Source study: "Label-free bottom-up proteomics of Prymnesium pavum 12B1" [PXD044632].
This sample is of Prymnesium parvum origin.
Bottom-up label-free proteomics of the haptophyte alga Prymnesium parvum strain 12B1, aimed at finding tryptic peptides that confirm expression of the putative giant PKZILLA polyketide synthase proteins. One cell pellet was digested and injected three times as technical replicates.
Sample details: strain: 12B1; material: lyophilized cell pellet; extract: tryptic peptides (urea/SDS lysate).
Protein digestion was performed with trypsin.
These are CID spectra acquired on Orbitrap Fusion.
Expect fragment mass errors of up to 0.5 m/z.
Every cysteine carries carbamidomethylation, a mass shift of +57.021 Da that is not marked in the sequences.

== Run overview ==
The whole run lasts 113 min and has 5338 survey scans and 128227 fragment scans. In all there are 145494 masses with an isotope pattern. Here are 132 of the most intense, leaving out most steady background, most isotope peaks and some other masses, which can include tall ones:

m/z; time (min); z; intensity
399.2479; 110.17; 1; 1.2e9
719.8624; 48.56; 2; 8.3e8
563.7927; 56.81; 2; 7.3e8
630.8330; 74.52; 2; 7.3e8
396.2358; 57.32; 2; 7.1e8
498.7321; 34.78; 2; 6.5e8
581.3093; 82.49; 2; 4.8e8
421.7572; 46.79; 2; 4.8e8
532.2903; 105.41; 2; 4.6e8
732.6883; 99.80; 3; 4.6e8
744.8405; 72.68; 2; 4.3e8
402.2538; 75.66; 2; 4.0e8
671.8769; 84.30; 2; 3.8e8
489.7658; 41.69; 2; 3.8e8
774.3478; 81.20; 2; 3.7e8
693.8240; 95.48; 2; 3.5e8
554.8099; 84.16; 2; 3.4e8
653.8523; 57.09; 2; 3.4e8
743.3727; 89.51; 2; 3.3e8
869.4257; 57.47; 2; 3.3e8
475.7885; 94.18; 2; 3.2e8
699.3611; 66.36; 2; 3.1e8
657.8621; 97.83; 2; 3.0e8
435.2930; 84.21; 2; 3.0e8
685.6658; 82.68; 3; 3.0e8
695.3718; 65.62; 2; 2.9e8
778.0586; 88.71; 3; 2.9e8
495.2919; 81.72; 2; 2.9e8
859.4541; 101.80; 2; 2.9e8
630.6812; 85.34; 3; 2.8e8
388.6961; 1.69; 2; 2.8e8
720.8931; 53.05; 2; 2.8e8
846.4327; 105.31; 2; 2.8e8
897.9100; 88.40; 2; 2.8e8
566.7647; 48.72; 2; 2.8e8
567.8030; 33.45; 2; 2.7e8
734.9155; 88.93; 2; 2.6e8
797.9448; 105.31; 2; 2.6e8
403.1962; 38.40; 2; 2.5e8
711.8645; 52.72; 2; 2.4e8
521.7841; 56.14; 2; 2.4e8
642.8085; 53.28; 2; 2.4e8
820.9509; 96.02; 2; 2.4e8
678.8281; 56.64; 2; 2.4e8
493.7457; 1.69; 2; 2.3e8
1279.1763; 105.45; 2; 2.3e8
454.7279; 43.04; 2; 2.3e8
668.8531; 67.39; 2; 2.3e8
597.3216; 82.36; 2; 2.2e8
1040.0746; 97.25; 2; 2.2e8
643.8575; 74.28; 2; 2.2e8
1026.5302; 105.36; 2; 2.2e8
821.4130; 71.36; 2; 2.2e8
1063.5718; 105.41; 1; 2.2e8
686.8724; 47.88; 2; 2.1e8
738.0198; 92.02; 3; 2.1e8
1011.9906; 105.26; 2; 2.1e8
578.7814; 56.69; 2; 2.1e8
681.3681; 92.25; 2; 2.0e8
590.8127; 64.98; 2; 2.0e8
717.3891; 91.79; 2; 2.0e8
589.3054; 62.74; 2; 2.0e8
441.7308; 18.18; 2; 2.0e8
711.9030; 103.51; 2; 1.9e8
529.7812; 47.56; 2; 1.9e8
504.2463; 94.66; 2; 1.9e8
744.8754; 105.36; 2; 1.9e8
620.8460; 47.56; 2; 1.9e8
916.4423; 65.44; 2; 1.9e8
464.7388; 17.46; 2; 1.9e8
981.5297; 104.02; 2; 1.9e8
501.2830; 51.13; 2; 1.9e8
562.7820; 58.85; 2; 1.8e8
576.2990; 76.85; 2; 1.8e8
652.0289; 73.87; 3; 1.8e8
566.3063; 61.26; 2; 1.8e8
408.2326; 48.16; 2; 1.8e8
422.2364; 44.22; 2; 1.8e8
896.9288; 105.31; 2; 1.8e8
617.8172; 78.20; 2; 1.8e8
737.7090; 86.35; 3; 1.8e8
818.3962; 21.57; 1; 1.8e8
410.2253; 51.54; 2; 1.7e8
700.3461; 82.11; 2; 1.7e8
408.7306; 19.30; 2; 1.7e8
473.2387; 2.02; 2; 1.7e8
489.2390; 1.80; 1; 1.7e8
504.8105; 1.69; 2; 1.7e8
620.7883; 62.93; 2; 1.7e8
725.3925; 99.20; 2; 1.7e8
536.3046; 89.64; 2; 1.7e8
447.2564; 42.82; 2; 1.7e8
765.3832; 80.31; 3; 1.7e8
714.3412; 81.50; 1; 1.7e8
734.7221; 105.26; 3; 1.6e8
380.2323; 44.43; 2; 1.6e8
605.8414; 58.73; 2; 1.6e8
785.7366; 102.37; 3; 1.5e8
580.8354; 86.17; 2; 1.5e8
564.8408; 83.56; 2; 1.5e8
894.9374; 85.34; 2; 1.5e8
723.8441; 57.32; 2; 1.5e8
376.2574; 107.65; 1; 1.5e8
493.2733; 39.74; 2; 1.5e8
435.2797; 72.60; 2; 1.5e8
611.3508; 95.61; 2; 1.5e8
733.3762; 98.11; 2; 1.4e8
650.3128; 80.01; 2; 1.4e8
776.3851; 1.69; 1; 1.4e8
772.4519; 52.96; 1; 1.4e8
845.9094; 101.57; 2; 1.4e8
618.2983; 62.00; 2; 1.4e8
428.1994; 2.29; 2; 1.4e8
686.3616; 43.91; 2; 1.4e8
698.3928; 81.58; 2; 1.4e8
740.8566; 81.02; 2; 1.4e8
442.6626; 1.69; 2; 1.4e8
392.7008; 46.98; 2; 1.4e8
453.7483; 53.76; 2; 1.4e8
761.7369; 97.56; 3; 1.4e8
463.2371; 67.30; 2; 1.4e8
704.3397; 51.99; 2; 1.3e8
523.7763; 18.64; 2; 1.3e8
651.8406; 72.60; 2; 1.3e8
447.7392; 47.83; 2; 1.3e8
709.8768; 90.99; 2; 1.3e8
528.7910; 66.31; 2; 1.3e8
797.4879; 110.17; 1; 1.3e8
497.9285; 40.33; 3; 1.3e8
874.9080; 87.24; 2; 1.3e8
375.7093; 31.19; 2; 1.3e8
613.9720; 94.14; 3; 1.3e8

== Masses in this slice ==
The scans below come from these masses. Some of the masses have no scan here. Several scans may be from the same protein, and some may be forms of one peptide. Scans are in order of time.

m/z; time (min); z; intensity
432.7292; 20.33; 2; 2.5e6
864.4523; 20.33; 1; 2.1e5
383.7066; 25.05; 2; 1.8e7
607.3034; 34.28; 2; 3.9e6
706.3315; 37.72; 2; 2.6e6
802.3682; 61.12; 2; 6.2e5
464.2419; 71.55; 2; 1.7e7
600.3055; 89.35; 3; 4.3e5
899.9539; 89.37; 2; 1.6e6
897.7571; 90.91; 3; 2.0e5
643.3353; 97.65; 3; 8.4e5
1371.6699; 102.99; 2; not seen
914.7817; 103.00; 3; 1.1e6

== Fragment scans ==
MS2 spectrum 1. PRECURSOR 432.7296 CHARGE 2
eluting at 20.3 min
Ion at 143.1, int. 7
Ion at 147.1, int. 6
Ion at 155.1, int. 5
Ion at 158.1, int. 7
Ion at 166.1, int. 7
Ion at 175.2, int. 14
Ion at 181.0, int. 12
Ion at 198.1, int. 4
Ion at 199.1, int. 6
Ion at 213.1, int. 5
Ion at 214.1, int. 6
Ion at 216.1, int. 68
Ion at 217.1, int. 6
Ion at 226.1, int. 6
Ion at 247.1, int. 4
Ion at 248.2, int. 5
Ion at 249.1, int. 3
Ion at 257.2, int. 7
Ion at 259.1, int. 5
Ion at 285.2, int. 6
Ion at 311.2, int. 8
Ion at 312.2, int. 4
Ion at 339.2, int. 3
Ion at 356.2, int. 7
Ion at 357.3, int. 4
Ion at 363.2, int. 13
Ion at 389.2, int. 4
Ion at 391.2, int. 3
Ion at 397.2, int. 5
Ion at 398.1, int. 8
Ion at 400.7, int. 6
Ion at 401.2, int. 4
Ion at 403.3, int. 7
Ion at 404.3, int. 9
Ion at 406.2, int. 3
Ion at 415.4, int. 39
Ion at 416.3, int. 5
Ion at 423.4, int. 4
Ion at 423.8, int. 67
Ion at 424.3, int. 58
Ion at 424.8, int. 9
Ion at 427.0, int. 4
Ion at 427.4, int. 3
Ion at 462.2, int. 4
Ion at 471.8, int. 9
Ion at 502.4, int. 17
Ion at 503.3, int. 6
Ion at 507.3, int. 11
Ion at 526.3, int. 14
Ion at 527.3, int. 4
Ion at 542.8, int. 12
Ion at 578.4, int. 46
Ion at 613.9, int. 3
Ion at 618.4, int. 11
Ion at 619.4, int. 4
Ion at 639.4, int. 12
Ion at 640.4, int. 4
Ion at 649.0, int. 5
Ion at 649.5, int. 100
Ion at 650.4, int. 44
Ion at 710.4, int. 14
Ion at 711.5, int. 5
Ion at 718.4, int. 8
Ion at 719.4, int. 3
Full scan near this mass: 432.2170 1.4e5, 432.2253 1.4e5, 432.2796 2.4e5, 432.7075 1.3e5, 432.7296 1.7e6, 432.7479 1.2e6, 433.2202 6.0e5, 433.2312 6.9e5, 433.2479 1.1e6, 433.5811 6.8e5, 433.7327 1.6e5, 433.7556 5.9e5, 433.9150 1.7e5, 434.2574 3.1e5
Plausible peptides:
- SQFVNAAK 0.95
Peak labels:
* 147.1 = y1
* 403.3 = y4
* 502.4 = y5
* 649.5 = y6
* 216.1 = b2
* 363.2 = b3
* 462.2 = b4
* 718.4 = b7
* 198.1 = b2-18
* 199.1 = b2-17
* 423.8 = p-18^2
* 503.3 = y5 13C
* 650.4 = y6 13C
* 719.4 = b7 13C

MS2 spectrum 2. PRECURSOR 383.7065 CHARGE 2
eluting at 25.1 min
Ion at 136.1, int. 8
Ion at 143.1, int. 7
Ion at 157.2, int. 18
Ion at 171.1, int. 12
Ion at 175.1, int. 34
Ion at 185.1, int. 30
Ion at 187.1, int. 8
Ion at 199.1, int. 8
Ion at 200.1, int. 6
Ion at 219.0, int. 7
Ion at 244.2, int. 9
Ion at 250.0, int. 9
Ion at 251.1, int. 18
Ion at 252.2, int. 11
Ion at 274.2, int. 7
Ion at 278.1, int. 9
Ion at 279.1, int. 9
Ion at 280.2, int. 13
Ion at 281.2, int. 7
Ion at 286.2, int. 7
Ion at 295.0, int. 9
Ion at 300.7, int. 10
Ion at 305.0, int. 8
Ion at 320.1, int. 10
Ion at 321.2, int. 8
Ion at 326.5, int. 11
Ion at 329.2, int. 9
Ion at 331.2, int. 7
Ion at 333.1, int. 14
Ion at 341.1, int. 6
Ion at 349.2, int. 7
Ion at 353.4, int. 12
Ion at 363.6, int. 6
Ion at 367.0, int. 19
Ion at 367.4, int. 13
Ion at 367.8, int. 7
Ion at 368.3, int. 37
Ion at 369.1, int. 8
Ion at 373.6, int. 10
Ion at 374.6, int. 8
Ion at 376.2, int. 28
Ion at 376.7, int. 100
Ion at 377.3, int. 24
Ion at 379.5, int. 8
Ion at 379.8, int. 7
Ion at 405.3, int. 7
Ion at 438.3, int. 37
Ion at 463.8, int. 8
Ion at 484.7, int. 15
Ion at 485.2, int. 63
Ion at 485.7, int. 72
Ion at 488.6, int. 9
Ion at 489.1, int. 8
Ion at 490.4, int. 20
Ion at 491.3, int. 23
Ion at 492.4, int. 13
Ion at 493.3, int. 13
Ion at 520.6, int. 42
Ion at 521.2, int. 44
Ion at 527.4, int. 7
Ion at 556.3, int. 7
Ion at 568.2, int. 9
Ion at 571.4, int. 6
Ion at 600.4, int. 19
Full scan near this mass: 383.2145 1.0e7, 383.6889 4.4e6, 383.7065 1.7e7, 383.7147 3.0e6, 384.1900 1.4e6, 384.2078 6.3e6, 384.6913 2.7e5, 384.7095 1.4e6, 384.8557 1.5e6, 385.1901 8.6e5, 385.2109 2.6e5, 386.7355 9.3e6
Plausible peptides: no confident match

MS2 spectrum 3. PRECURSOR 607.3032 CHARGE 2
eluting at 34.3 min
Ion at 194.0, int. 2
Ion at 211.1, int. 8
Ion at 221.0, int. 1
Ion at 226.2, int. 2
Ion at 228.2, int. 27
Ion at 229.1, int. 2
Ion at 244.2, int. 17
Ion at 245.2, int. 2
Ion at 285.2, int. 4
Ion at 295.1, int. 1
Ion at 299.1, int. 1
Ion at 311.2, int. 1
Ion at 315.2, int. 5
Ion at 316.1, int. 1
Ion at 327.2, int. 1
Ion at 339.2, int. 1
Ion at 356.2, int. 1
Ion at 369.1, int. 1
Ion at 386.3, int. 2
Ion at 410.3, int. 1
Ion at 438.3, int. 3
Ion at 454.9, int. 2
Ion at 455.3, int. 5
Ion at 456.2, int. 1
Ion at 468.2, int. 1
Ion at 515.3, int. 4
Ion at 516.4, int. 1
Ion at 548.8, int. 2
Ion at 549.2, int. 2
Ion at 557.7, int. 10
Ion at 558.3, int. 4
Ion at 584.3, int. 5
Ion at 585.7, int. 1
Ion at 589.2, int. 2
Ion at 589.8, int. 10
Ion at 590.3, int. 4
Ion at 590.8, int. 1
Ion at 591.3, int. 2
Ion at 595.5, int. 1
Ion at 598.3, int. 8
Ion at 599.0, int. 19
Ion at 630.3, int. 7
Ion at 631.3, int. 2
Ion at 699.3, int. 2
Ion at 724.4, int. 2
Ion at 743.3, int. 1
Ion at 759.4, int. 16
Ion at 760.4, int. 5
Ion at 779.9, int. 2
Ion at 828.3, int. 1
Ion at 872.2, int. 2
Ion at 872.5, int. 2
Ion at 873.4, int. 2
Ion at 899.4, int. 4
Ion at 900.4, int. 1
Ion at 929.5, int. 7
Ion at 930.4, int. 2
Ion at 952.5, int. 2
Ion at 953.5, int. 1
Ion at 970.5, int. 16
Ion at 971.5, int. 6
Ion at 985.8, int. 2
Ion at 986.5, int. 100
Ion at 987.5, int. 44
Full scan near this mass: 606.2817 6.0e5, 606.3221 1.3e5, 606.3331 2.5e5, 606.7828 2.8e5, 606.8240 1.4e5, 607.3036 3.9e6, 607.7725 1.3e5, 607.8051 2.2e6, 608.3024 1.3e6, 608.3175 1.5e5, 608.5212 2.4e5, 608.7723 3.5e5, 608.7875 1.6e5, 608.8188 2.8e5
Plausible peptides:
- VQGGLEDEAAPK 0.99
Peak labels:
* 244.2 = y2
* 315.2 = y3
* 386.3 = y4
* 515.3 = y5
* 630.3 = y6
* 759.4 = y7
* 929.5 = y9
* 986.5 = y10
* 557.7 = y11^2
* 228.2 = b2
* 285.2 = b3
* 455.3 = b5
* 584.3 = b6
* 699.3 = b7
* 899.4 = b9
* 970.5 = b10
* 548.8 = y11-18^2
* 211.1 = b2-17
* 438.3 = b5-17
* 598.3 = p-18^2
* 456.2 = b5 13C
* 516.4 = y5 13C
* 631.3 = y6 13C
* 760.4 = y7 13C
* 900.4 = b9 13C
* 930.4 = y9 13C
* 971.5 = b10 13C
* 987.5 = y10 13C

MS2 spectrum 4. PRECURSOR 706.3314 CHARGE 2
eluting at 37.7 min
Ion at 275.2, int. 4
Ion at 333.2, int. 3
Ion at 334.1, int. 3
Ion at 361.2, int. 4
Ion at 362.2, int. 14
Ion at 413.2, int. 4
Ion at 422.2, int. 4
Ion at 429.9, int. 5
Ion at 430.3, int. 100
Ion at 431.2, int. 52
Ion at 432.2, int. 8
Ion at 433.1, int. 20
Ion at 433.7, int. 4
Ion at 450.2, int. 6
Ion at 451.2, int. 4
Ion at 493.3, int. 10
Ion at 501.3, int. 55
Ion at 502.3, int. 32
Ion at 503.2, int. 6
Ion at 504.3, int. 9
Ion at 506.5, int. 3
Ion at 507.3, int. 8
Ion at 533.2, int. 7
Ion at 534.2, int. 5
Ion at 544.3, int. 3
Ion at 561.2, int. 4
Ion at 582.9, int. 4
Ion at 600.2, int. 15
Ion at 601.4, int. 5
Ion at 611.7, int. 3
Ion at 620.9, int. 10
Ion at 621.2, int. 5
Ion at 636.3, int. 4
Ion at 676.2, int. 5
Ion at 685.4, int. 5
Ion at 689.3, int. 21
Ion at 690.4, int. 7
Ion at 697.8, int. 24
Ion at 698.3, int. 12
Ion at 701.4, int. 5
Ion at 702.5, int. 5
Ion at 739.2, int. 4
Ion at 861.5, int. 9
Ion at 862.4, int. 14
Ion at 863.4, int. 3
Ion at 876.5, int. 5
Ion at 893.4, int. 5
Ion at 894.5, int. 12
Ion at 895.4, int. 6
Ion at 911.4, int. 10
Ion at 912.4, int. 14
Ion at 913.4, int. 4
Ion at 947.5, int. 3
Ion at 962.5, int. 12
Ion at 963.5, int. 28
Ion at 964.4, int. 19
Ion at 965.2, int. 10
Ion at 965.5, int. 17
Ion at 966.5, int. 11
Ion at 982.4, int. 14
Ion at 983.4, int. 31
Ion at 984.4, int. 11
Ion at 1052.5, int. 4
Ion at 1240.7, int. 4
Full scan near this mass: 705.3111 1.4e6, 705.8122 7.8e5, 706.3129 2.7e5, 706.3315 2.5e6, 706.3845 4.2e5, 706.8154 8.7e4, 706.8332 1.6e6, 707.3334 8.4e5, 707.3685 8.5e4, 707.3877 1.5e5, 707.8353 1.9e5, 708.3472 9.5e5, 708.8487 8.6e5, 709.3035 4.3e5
Plausible peptides:
- TAGGYTCTVAPGTR 0.99
Peak labels:
* 333.2 = y3
* 430.3 = y4
* 501.3 = y5
* 600.2 = y6
* 701.4 = y7
* 861.5 = y8
* 962.5 = y9
* 450.2 = b5
* 911.4 = b9
* 982.4 = b10
* 413.2 = y4-17
* 433.1 = b5-17
* 533.2 = b6-18
* 893.4 = b9-18
* 422.2 = a5
* 698.3 = p-17^2
* 601.4 = y6 13C

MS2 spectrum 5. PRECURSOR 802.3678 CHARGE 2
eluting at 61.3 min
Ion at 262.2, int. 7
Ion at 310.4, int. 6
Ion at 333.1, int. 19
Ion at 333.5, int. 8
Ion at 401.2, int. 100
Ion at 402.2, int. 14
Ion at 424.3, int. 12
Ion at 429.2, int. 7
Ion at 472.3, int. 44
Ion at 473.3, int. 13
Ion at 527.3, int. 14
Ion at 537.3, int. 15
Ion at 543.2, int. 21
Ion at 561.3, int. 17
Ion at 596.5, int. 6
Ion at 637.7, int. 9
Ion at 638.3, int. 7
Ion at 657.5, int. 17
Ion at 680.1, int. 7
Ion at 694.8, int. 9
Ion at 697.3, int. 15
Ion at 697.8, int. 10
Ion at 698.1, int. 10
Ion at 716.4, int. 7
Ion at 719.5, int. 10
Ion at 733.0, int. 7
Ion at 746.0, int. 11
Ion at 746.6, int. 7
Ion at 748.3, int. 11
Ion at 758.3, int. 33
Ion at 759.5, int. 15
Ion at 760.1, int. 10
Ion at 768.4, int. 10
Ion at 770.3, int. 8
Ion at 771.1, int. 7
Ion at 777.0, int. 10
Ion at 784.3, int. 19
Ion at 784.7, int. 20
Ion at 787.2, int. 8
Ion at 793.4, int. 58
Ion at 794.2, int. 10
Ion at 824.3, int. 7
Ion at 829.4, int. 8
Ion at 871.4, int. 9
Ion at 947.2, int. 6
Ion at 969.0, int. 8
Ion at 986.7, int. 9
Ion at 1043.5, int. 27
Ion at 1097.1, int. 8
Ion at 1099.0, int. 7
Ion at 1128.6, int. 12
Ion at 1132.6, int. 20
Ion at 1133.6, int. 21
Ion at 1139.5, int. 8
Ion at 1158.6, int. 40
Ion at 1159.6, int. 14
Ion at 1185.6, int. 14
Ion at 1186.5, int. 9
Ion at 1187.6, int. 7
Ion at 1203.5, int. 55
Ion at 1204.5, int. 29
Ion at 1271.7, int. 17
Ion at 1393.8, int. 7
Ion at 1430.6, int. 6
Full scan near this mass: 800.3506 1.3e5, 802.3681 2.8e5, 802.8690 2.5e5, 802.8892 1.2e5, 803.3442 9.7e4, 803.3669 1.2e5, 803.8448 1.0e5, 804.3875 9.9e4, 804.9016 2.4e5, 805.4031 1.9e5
Plausible peptides:
- M[Oxidation]NALDGDLTNAAPER 0.99
Peak labels:
* 401.2 = y3
* 472.3 = y4
* 657.5 = y6
* 758.3 = y7
* 871.4 = y8
* 1158.6 = y11
* 1271.7 = y12
* 262.2 = b2
* 333.1 = b3
* 561.3 = b5
* 1132.6 = b11
* 1203.5 = b12
* 429.2 = b4-17
* 716.4 = b7-17
* 829.4 = b8-17
* 1185.6 = b12-18
* 543.2 = b5-18 or y5
* 1043.5 = y10 or b10-18
* 793.4 = p-18^2
* 402.2 = y3 13C
* 473.3 = y4 13C
* 759.5 = y7 13C
* 1159.6 = y11 13C
* 1186.5 = b12-18 13C
* 1204.5 = b12 13C

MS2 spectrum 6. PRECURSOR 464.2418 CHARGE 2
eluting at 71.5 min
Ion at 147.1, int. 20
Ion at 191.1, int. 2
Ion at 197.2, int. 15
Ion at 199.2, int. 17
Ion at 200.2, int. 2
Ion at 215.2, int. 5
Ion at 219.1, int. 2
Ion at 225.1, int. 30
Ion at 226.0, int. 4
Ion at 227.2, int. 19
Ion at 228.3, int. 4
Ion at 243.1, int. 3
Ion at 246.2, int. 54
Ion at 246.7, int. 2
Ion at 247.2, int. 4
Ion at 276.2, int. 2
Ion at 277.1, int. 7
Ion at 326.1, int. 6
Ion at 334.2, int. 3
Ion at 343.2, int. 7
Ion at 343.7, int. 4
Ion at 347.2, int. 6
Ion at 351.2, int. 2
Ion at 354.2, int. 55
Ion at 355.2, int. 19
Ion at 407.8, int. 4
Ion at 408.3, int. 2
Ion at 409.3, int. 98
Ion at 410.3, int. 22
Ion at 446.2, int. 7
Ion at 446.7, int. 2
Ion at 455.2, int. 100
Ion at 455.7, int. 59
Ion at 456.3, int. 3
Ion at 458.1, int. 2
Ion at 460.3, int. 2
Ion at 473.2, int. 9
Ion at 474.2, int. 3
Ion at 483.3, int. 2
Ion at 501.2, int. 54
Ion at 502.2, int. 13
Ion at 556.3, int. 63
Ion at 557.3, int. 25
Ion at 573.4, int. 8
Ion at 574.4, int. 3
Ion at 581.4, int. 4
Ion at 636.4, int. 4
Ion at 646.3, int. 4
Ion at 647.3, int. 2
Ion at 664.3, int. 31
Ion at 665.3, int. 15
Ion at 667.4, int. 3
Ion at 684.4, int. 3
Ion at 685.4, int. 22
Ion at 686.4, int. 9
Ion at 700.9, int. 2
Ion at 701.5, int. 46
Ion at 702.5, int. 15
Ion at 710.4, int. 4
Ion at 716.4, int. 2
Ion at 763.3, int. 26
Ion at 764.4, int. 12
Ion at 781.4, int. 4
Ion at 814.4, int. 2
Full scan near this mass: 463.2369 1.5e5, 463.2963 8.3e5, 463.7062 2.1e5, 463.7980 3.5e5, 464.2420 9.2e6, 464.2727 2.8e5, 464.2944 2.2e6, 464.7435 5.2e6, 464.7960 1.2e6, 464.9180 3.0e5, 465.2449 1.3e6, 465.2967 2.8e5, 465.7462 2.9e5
Plausible peptides: no reliable match

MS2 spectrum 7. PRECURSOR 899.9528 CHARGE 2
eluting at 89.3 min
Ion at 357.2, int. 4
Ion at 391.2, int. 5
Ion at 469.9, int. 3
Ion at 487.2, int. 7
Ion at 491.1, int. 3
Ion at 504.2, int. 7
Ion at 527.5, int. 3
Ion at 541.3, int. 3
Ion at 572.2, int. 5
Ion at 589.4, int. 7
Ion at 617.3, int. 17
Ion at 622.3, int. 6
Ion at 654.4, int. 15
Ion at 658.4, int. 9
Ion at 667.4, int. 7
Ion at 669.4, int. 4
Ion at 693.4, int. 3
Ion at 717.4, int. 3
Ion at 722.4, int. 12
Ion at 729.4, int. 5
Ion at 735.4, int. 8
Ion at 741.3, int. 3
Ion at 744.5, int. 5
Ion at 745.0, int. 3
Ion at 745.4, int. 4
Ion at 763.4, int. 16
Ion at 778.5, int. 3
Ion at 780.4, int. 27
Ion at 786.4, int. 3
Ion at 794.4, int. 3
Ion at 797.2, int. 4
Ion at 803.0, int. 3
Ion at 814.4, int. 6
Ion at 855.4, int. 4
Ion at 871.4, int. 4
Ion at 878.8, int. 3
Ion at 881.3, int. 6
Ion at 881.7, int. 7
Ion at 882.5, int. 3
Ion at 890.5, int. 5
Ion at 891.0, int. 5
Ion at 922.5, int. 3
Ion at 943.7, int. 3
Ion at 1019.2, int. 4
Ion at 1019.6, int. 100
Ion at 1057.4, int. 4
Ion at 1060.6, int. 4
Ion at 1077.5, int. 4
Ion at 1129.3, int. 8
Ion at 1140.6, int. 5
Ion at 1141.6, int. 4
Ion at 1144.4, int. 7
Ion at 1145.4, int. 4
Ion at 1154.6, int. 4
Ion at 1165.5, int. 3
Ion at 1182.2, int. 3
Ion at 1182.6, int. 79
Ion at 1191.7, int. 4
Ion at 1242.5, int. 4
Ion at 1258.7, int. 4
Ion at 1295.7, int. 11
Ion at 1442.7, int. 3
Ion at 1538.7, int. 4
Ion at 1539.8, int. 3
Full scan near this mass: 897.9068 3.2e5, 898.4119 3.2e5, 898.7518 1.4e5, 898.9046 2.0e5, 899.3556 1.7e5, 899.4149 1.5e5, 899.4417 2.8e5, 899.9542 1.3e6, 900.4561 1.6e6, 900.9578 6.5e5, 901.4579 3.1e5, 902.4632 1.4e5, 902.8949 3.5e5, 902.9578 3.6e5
Plausible peptides:
- LNEFIYPTVNNGVYR 0.99
Peak labels:
* 722.4 = y6
* 922.5 = y8
* 1019.6 = y9
* 1182.6 = y10
* 1295.7 = y11
* 1442.7 = y12
* 786.4 = y13^2
* 357.2 = b3
* 504.2 = b4
* 617.3 = b5
* 780.4 = b6
* 1077.5 = b9
* 1191.7 = b10
* 487.2 = b4-17
* 763.4 = b6-17
* 1060.6 = b9-17
* 589.4 = a5
* 891.0 = p-18^2

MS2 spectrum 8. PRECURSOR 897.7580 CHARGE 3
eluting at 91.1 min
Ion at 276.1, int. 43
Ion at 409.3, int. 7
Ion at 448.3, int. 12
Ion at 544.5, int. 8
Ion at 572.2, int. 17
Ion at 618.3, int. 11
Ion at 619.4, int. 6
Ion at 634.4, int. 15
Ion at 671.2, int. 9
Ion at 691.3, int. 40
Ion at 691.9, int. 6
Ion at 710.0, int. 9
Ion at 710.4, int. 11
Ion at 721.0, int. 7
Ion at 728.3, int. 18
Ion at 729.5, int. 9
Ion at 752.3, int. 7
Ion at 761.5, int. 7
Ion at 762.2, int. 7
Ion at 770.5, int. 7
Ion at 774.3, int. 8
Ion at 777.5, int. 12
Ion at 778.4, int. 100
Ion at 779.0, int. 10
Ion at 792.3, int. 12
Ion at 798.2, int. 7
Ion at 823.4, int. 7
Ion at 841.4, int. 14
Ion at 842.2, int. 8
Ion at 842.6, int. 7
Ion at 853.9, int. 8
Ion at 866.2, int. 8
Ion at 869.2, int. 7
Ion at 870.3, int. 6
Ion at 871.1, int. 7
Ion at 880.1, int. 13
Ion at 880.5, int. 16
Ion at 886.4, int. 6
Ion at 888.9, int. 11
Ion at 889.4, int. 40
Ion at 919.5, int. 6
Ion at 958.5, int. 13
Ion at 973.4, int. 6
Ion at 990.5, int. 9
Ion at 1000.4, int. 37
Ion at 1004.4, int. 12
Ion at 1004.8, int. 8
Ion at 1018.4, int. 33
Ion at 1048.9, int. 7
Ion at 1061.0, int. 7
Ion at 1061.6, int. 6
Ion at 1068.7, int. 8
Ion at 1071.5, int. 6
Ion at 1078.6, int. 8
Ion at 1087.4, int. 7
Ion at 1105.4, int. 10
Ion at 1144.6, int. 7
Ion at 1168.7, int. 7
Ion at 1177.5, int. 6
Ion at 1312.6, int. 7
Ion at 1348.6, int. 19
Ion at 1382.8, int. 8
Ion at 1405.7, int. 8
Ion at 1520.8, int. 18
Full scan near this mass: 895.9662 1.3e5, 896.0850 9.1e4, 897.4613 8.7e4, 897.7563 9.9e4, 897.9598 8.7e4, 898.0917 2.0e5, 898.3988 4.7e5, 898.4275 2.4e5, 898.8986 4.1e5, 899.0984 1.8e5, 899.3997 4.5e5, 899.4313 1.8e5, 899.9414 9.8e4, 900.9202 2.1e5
Plausible peptides:
- ETPGAAGDAAPVMAANPVIETGVYM[Oxidation]SR 0.90
Peak labels:
* 409.3 = y3
* 572.2 = y4
* 671.2 = y5
* 728.3 = y6
* 958.5 = y8
* 1071.5 = y9
* 634.4 = y11^2
* 691.3 = y12^2
* 770.5 = b9
* 841.4 = b10
* 1168.7 = b13
* 761.5 = b17^2
* 710.4 = y6-18
* 823.4 = b10-18
* 973.4 = b21-18^2
* 729.5 = y6 13C
* 842.2 = b10 13C

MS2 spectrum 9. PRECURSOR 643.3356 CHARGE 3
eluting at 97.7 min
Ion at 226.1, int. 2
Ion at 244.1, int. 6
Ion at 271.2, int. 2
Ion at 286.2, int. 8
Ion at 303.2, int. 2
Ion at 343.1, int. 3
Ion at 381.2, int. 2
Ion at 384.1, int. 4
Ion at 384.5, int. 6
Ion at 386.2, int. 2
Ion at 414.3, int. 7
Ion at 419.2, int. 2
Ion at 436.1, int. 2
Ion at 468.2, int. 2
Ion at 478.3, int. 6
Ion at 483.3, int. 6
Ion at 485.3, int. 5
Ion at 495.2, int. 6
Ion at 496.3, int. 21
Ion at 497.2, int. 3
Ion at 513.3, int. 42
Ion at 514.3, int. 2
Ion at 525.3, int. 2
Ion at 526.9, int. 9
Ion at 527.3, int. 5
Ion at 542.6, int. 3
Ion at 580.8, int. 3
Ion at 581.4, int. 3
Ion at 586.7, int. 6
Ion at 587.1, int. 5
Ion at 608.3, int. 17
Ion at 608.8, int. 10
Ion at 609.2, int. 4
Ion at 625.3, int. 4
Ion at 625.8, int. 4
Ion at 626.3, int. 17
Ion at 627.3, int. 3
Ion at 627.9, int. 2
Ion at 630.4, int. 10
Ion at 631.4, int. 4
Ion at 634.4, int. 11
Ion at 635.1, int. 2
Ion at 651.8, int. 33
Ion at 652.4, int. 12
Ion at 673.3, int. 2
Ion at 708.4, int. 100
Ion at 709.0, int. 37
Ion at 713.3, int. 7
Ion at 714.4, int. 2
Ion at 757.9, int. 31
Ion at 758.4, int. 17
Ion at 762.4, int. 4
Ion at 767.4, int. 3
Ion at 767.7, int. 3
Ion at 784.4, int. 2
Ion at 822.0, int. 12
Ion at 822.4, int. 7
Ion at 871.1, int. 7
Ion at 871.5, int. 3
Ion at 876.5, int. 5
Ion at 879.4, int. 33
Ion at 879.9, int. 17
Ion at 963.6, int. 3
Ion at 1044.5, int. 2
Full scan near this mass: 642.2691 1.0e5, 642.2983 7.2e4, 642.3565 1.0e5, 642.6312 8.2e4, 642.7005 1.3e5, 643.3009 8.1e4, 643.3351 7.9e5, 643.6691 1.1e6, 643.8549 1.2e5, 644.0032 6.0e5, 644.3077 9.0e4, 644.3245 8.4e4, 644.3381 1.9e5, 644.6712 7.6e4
Plausible peptides:
- GLDQVISYSVVHPTWAR 0.99
Peak labels:
* 630.4 = y5
* 767.4 = y6
* 483.3 = y8^2
* 526.9 = y9^2
* 608.8 = y10^2
* 651.8 = y11^2
* 708.4 = y12^2
* 757.9 = y13^2
* 822.0 = y14^2
* 879.4 = y15^2
* 286.2 = b3
* 513.3 = b5
* 626.3 = b6
* 876.5 = b8
* 963.6 = b9
* 581.4 = b11^2
* 496.3 = b5-17
* 1044.5 = b10-18
* 497.2 = b5-17 13C
* 514.3 = b5 13C
* 627.3 = b6 13C
* 631.4 = y5 13C

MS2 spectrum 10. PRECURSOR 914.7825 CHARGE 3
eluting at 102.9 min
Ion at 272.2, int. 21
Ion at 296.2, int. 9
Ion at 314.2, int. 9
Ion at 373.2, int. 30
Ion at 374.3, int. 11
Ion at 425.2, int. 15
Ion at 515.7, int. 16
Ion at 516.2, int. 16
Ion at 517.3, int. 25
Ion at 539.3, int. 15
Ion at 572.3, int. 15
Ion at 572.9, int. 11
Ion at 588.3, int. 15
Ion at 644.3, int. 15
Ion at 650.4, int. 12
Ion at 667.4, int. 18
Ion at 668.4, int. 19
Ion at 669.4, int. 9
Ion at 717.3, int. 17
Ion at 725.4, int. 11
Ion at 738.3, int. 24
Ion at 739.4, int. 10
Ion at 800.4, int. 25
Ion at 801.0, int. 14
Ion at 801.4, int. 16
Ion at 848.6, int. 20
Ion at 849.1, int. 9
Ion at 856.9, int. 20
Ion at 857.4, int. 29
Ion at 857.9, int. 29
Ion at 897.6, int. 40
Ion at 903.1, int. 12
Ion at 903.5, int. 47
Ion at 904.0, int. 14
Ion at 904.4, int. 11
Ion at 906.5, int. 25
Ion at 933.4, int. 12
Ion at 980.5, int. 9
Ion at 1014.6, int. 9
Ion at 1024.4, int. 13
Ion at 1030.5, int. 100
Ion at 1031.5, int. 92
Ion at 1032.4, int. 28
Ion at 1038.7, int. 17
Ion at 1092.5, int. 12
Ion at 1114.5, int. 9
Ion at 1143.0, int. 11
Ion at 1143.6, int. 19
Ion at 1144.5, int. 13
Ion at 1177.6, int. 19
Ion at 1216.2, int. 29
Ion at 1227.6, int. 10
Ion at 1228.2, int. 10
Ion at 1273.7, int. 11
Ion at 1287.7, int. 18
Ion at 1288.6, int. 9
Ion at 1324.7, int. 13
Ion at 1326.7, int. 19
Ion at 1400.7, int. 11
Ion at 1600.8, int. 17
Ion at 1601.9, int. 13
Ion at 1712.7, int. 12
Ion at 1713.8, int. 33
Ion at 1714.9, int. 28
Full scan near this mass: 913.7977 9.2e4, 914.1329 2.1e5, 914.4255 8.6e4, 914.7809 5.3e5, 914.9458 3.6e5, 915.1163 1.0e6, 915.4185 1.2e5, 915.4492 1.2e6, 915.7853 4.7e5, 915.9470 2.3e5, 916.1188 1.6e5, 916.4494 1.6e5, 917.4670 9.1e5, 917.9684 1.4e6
Plausible peptides:
- ITVPEGAGPGTTLEFELPSEEAGSTPR 0.90
Peak labels:
* 272.2 = y2
* 373.2 = y3
* 517.3 = y5
* 588.3 = y6
* 717.3 = y7
* 933.4 = y9
* 1030.5 = y10
* 1143.6 = y11
* 572.3 = y11^2
* 314.2 = b3
* 668.4 = b7
* 725.4 = b8
* 980.5 = b11
* 800.4 = b16^2
* 857.4 = b17^2
* 296.2 = b3-18
* 650.4 = b7-18
* 669.4 = b7 13C
* 1144.5 = y11 13C

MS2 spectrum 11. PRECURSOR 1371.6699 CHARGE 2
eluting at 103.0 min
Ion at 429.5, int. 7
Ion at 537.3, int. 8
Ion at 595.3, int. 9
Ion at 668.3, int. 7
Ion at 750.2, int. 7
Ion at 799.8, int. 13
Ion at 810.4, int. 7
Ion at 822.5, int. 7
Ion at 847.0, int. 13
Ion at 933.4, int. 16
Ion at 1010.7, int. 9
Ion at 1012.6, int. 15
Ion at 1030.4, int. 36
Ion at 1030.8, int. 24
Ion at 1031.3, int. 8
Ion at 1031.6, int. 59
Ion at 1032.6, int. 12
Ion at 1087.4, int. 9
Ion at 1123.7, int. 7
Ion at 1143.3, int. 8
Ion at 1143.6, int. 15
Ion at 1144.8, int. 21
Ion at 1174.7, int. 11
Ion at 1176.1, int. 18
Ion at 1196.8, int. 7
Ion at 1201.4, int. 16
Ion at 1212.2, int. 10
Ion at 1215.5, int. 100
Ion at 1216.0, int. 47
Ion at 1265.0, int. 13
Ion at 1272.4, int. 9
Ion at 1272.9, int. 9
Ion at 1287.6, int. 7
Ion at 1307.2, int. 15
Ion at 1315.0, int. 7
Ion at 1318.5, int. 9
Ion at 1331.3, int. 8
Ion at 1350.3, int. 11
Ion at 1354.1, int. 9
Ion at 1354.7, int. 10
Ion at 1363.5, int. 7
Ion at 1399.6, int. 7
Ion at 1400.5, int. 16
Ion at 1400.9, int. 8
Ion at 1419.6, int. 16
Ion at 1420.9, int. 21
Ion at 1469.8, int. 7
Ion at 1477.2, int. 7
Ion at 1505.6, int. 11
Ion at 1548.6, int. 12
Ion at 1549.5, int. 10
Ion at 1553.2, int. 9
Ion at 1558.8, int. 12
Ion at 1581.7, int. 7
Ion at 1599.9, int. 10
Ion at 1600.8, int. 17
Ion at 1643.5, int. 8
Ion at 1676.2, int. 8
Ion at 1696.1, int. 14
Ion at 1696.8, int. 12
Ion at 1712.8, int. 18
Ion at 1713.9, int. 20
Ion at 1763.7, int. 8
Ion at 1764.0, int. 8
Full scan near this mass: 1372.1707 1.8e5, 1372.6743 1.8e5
Same neutral mass as scan 10, in a different charge state and at about the same time. The peaks in common include scan 10's b7, y9, y10 and y11.
Plausible peptides:
- ITVPEGAGPGTTLEFELPSEEAGSTPR 0.90
Peak labels:
* 933.4 = y9
* 1030.4 = y10
* 1143.6 = y11
* 1419.6 = y13
* 1548.6 = y14
* 1215.5 = y24^2
* 1315.0 = y26^2
* 668.3 = b7
* 822.5 = b9
* 1599.9 = b16
* 1712.8 = b17
* 1581.7 = b16-18
* 1549.5 = y14 13C
* 1713.9 = b17 13C

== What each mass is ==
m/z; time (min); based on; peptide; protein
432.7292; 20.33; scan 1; SQFVNAAK; PH domain-containing protein (A0AB34ICK0)
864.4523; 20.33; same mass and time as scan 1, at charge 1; SQFVNAAK; PH domain-containing protein (A0AB34ICK0)
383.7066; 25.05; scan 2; unassigned; -
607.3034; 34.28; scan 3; VQGGLEDEAAPK; PH domain-containing protein (A0AB34ICK0)
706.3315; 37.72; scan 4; TAGGYTCTVAPGTR; GST C-terminal domain-containing protein (A0AB34K7T5)
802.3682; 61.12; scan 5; M[Oxidation]NALDGDLTNAAPER; PH domain-containing protein (A0AB34ICK0)
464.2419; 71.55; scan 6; unassigned; -
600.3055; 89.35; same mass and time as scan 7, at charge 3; LNEFIYPTVNNGVYR; GST C-terminal domain-containing protein (A0AB34K7T5)
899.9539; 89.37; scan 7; LNEFIYPTVNNGVYR; GST C-terminal domain-containing protein (A0AB34K7T5)
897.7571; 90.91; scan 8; ETPGAAGDAAPVMAANPVIETGVYM[Oxidation]SR; PH domain-containing protein (A0AB34ICK0)
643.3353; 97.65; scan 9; GLDQVISYSVVHPTWAR; GST C-terminal domain-containing protein (A0AB34K7T5)
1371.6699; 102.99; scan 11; ITVPEGAGPGTTLEFELPSEEAGSTPR; PH domain-containing protein (A0AB34ICK0)
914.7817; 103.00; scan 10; ITVPEGAGPGTTLEFELPSEEAGSTPR; PH domain-containing protein (A0AB34ICK0)

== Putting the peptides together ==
- Scans 1, 3, 5, 8, 10 and 11: 5 peptides of PH domain-containing protein (AB1Y20_014617, A0AB34ICK0). These scans cover residues 29-55, 80-94, 140-151 and 320-354 of its 369 residues.
- Scans 4, 7 and 9: 3 peptides of GST C-terminal domain-containing protein (AB1Y20_000198, A0AB34K7T5). These scans cover residues 52-65, 95-111 and 226-240 of its 364 residues.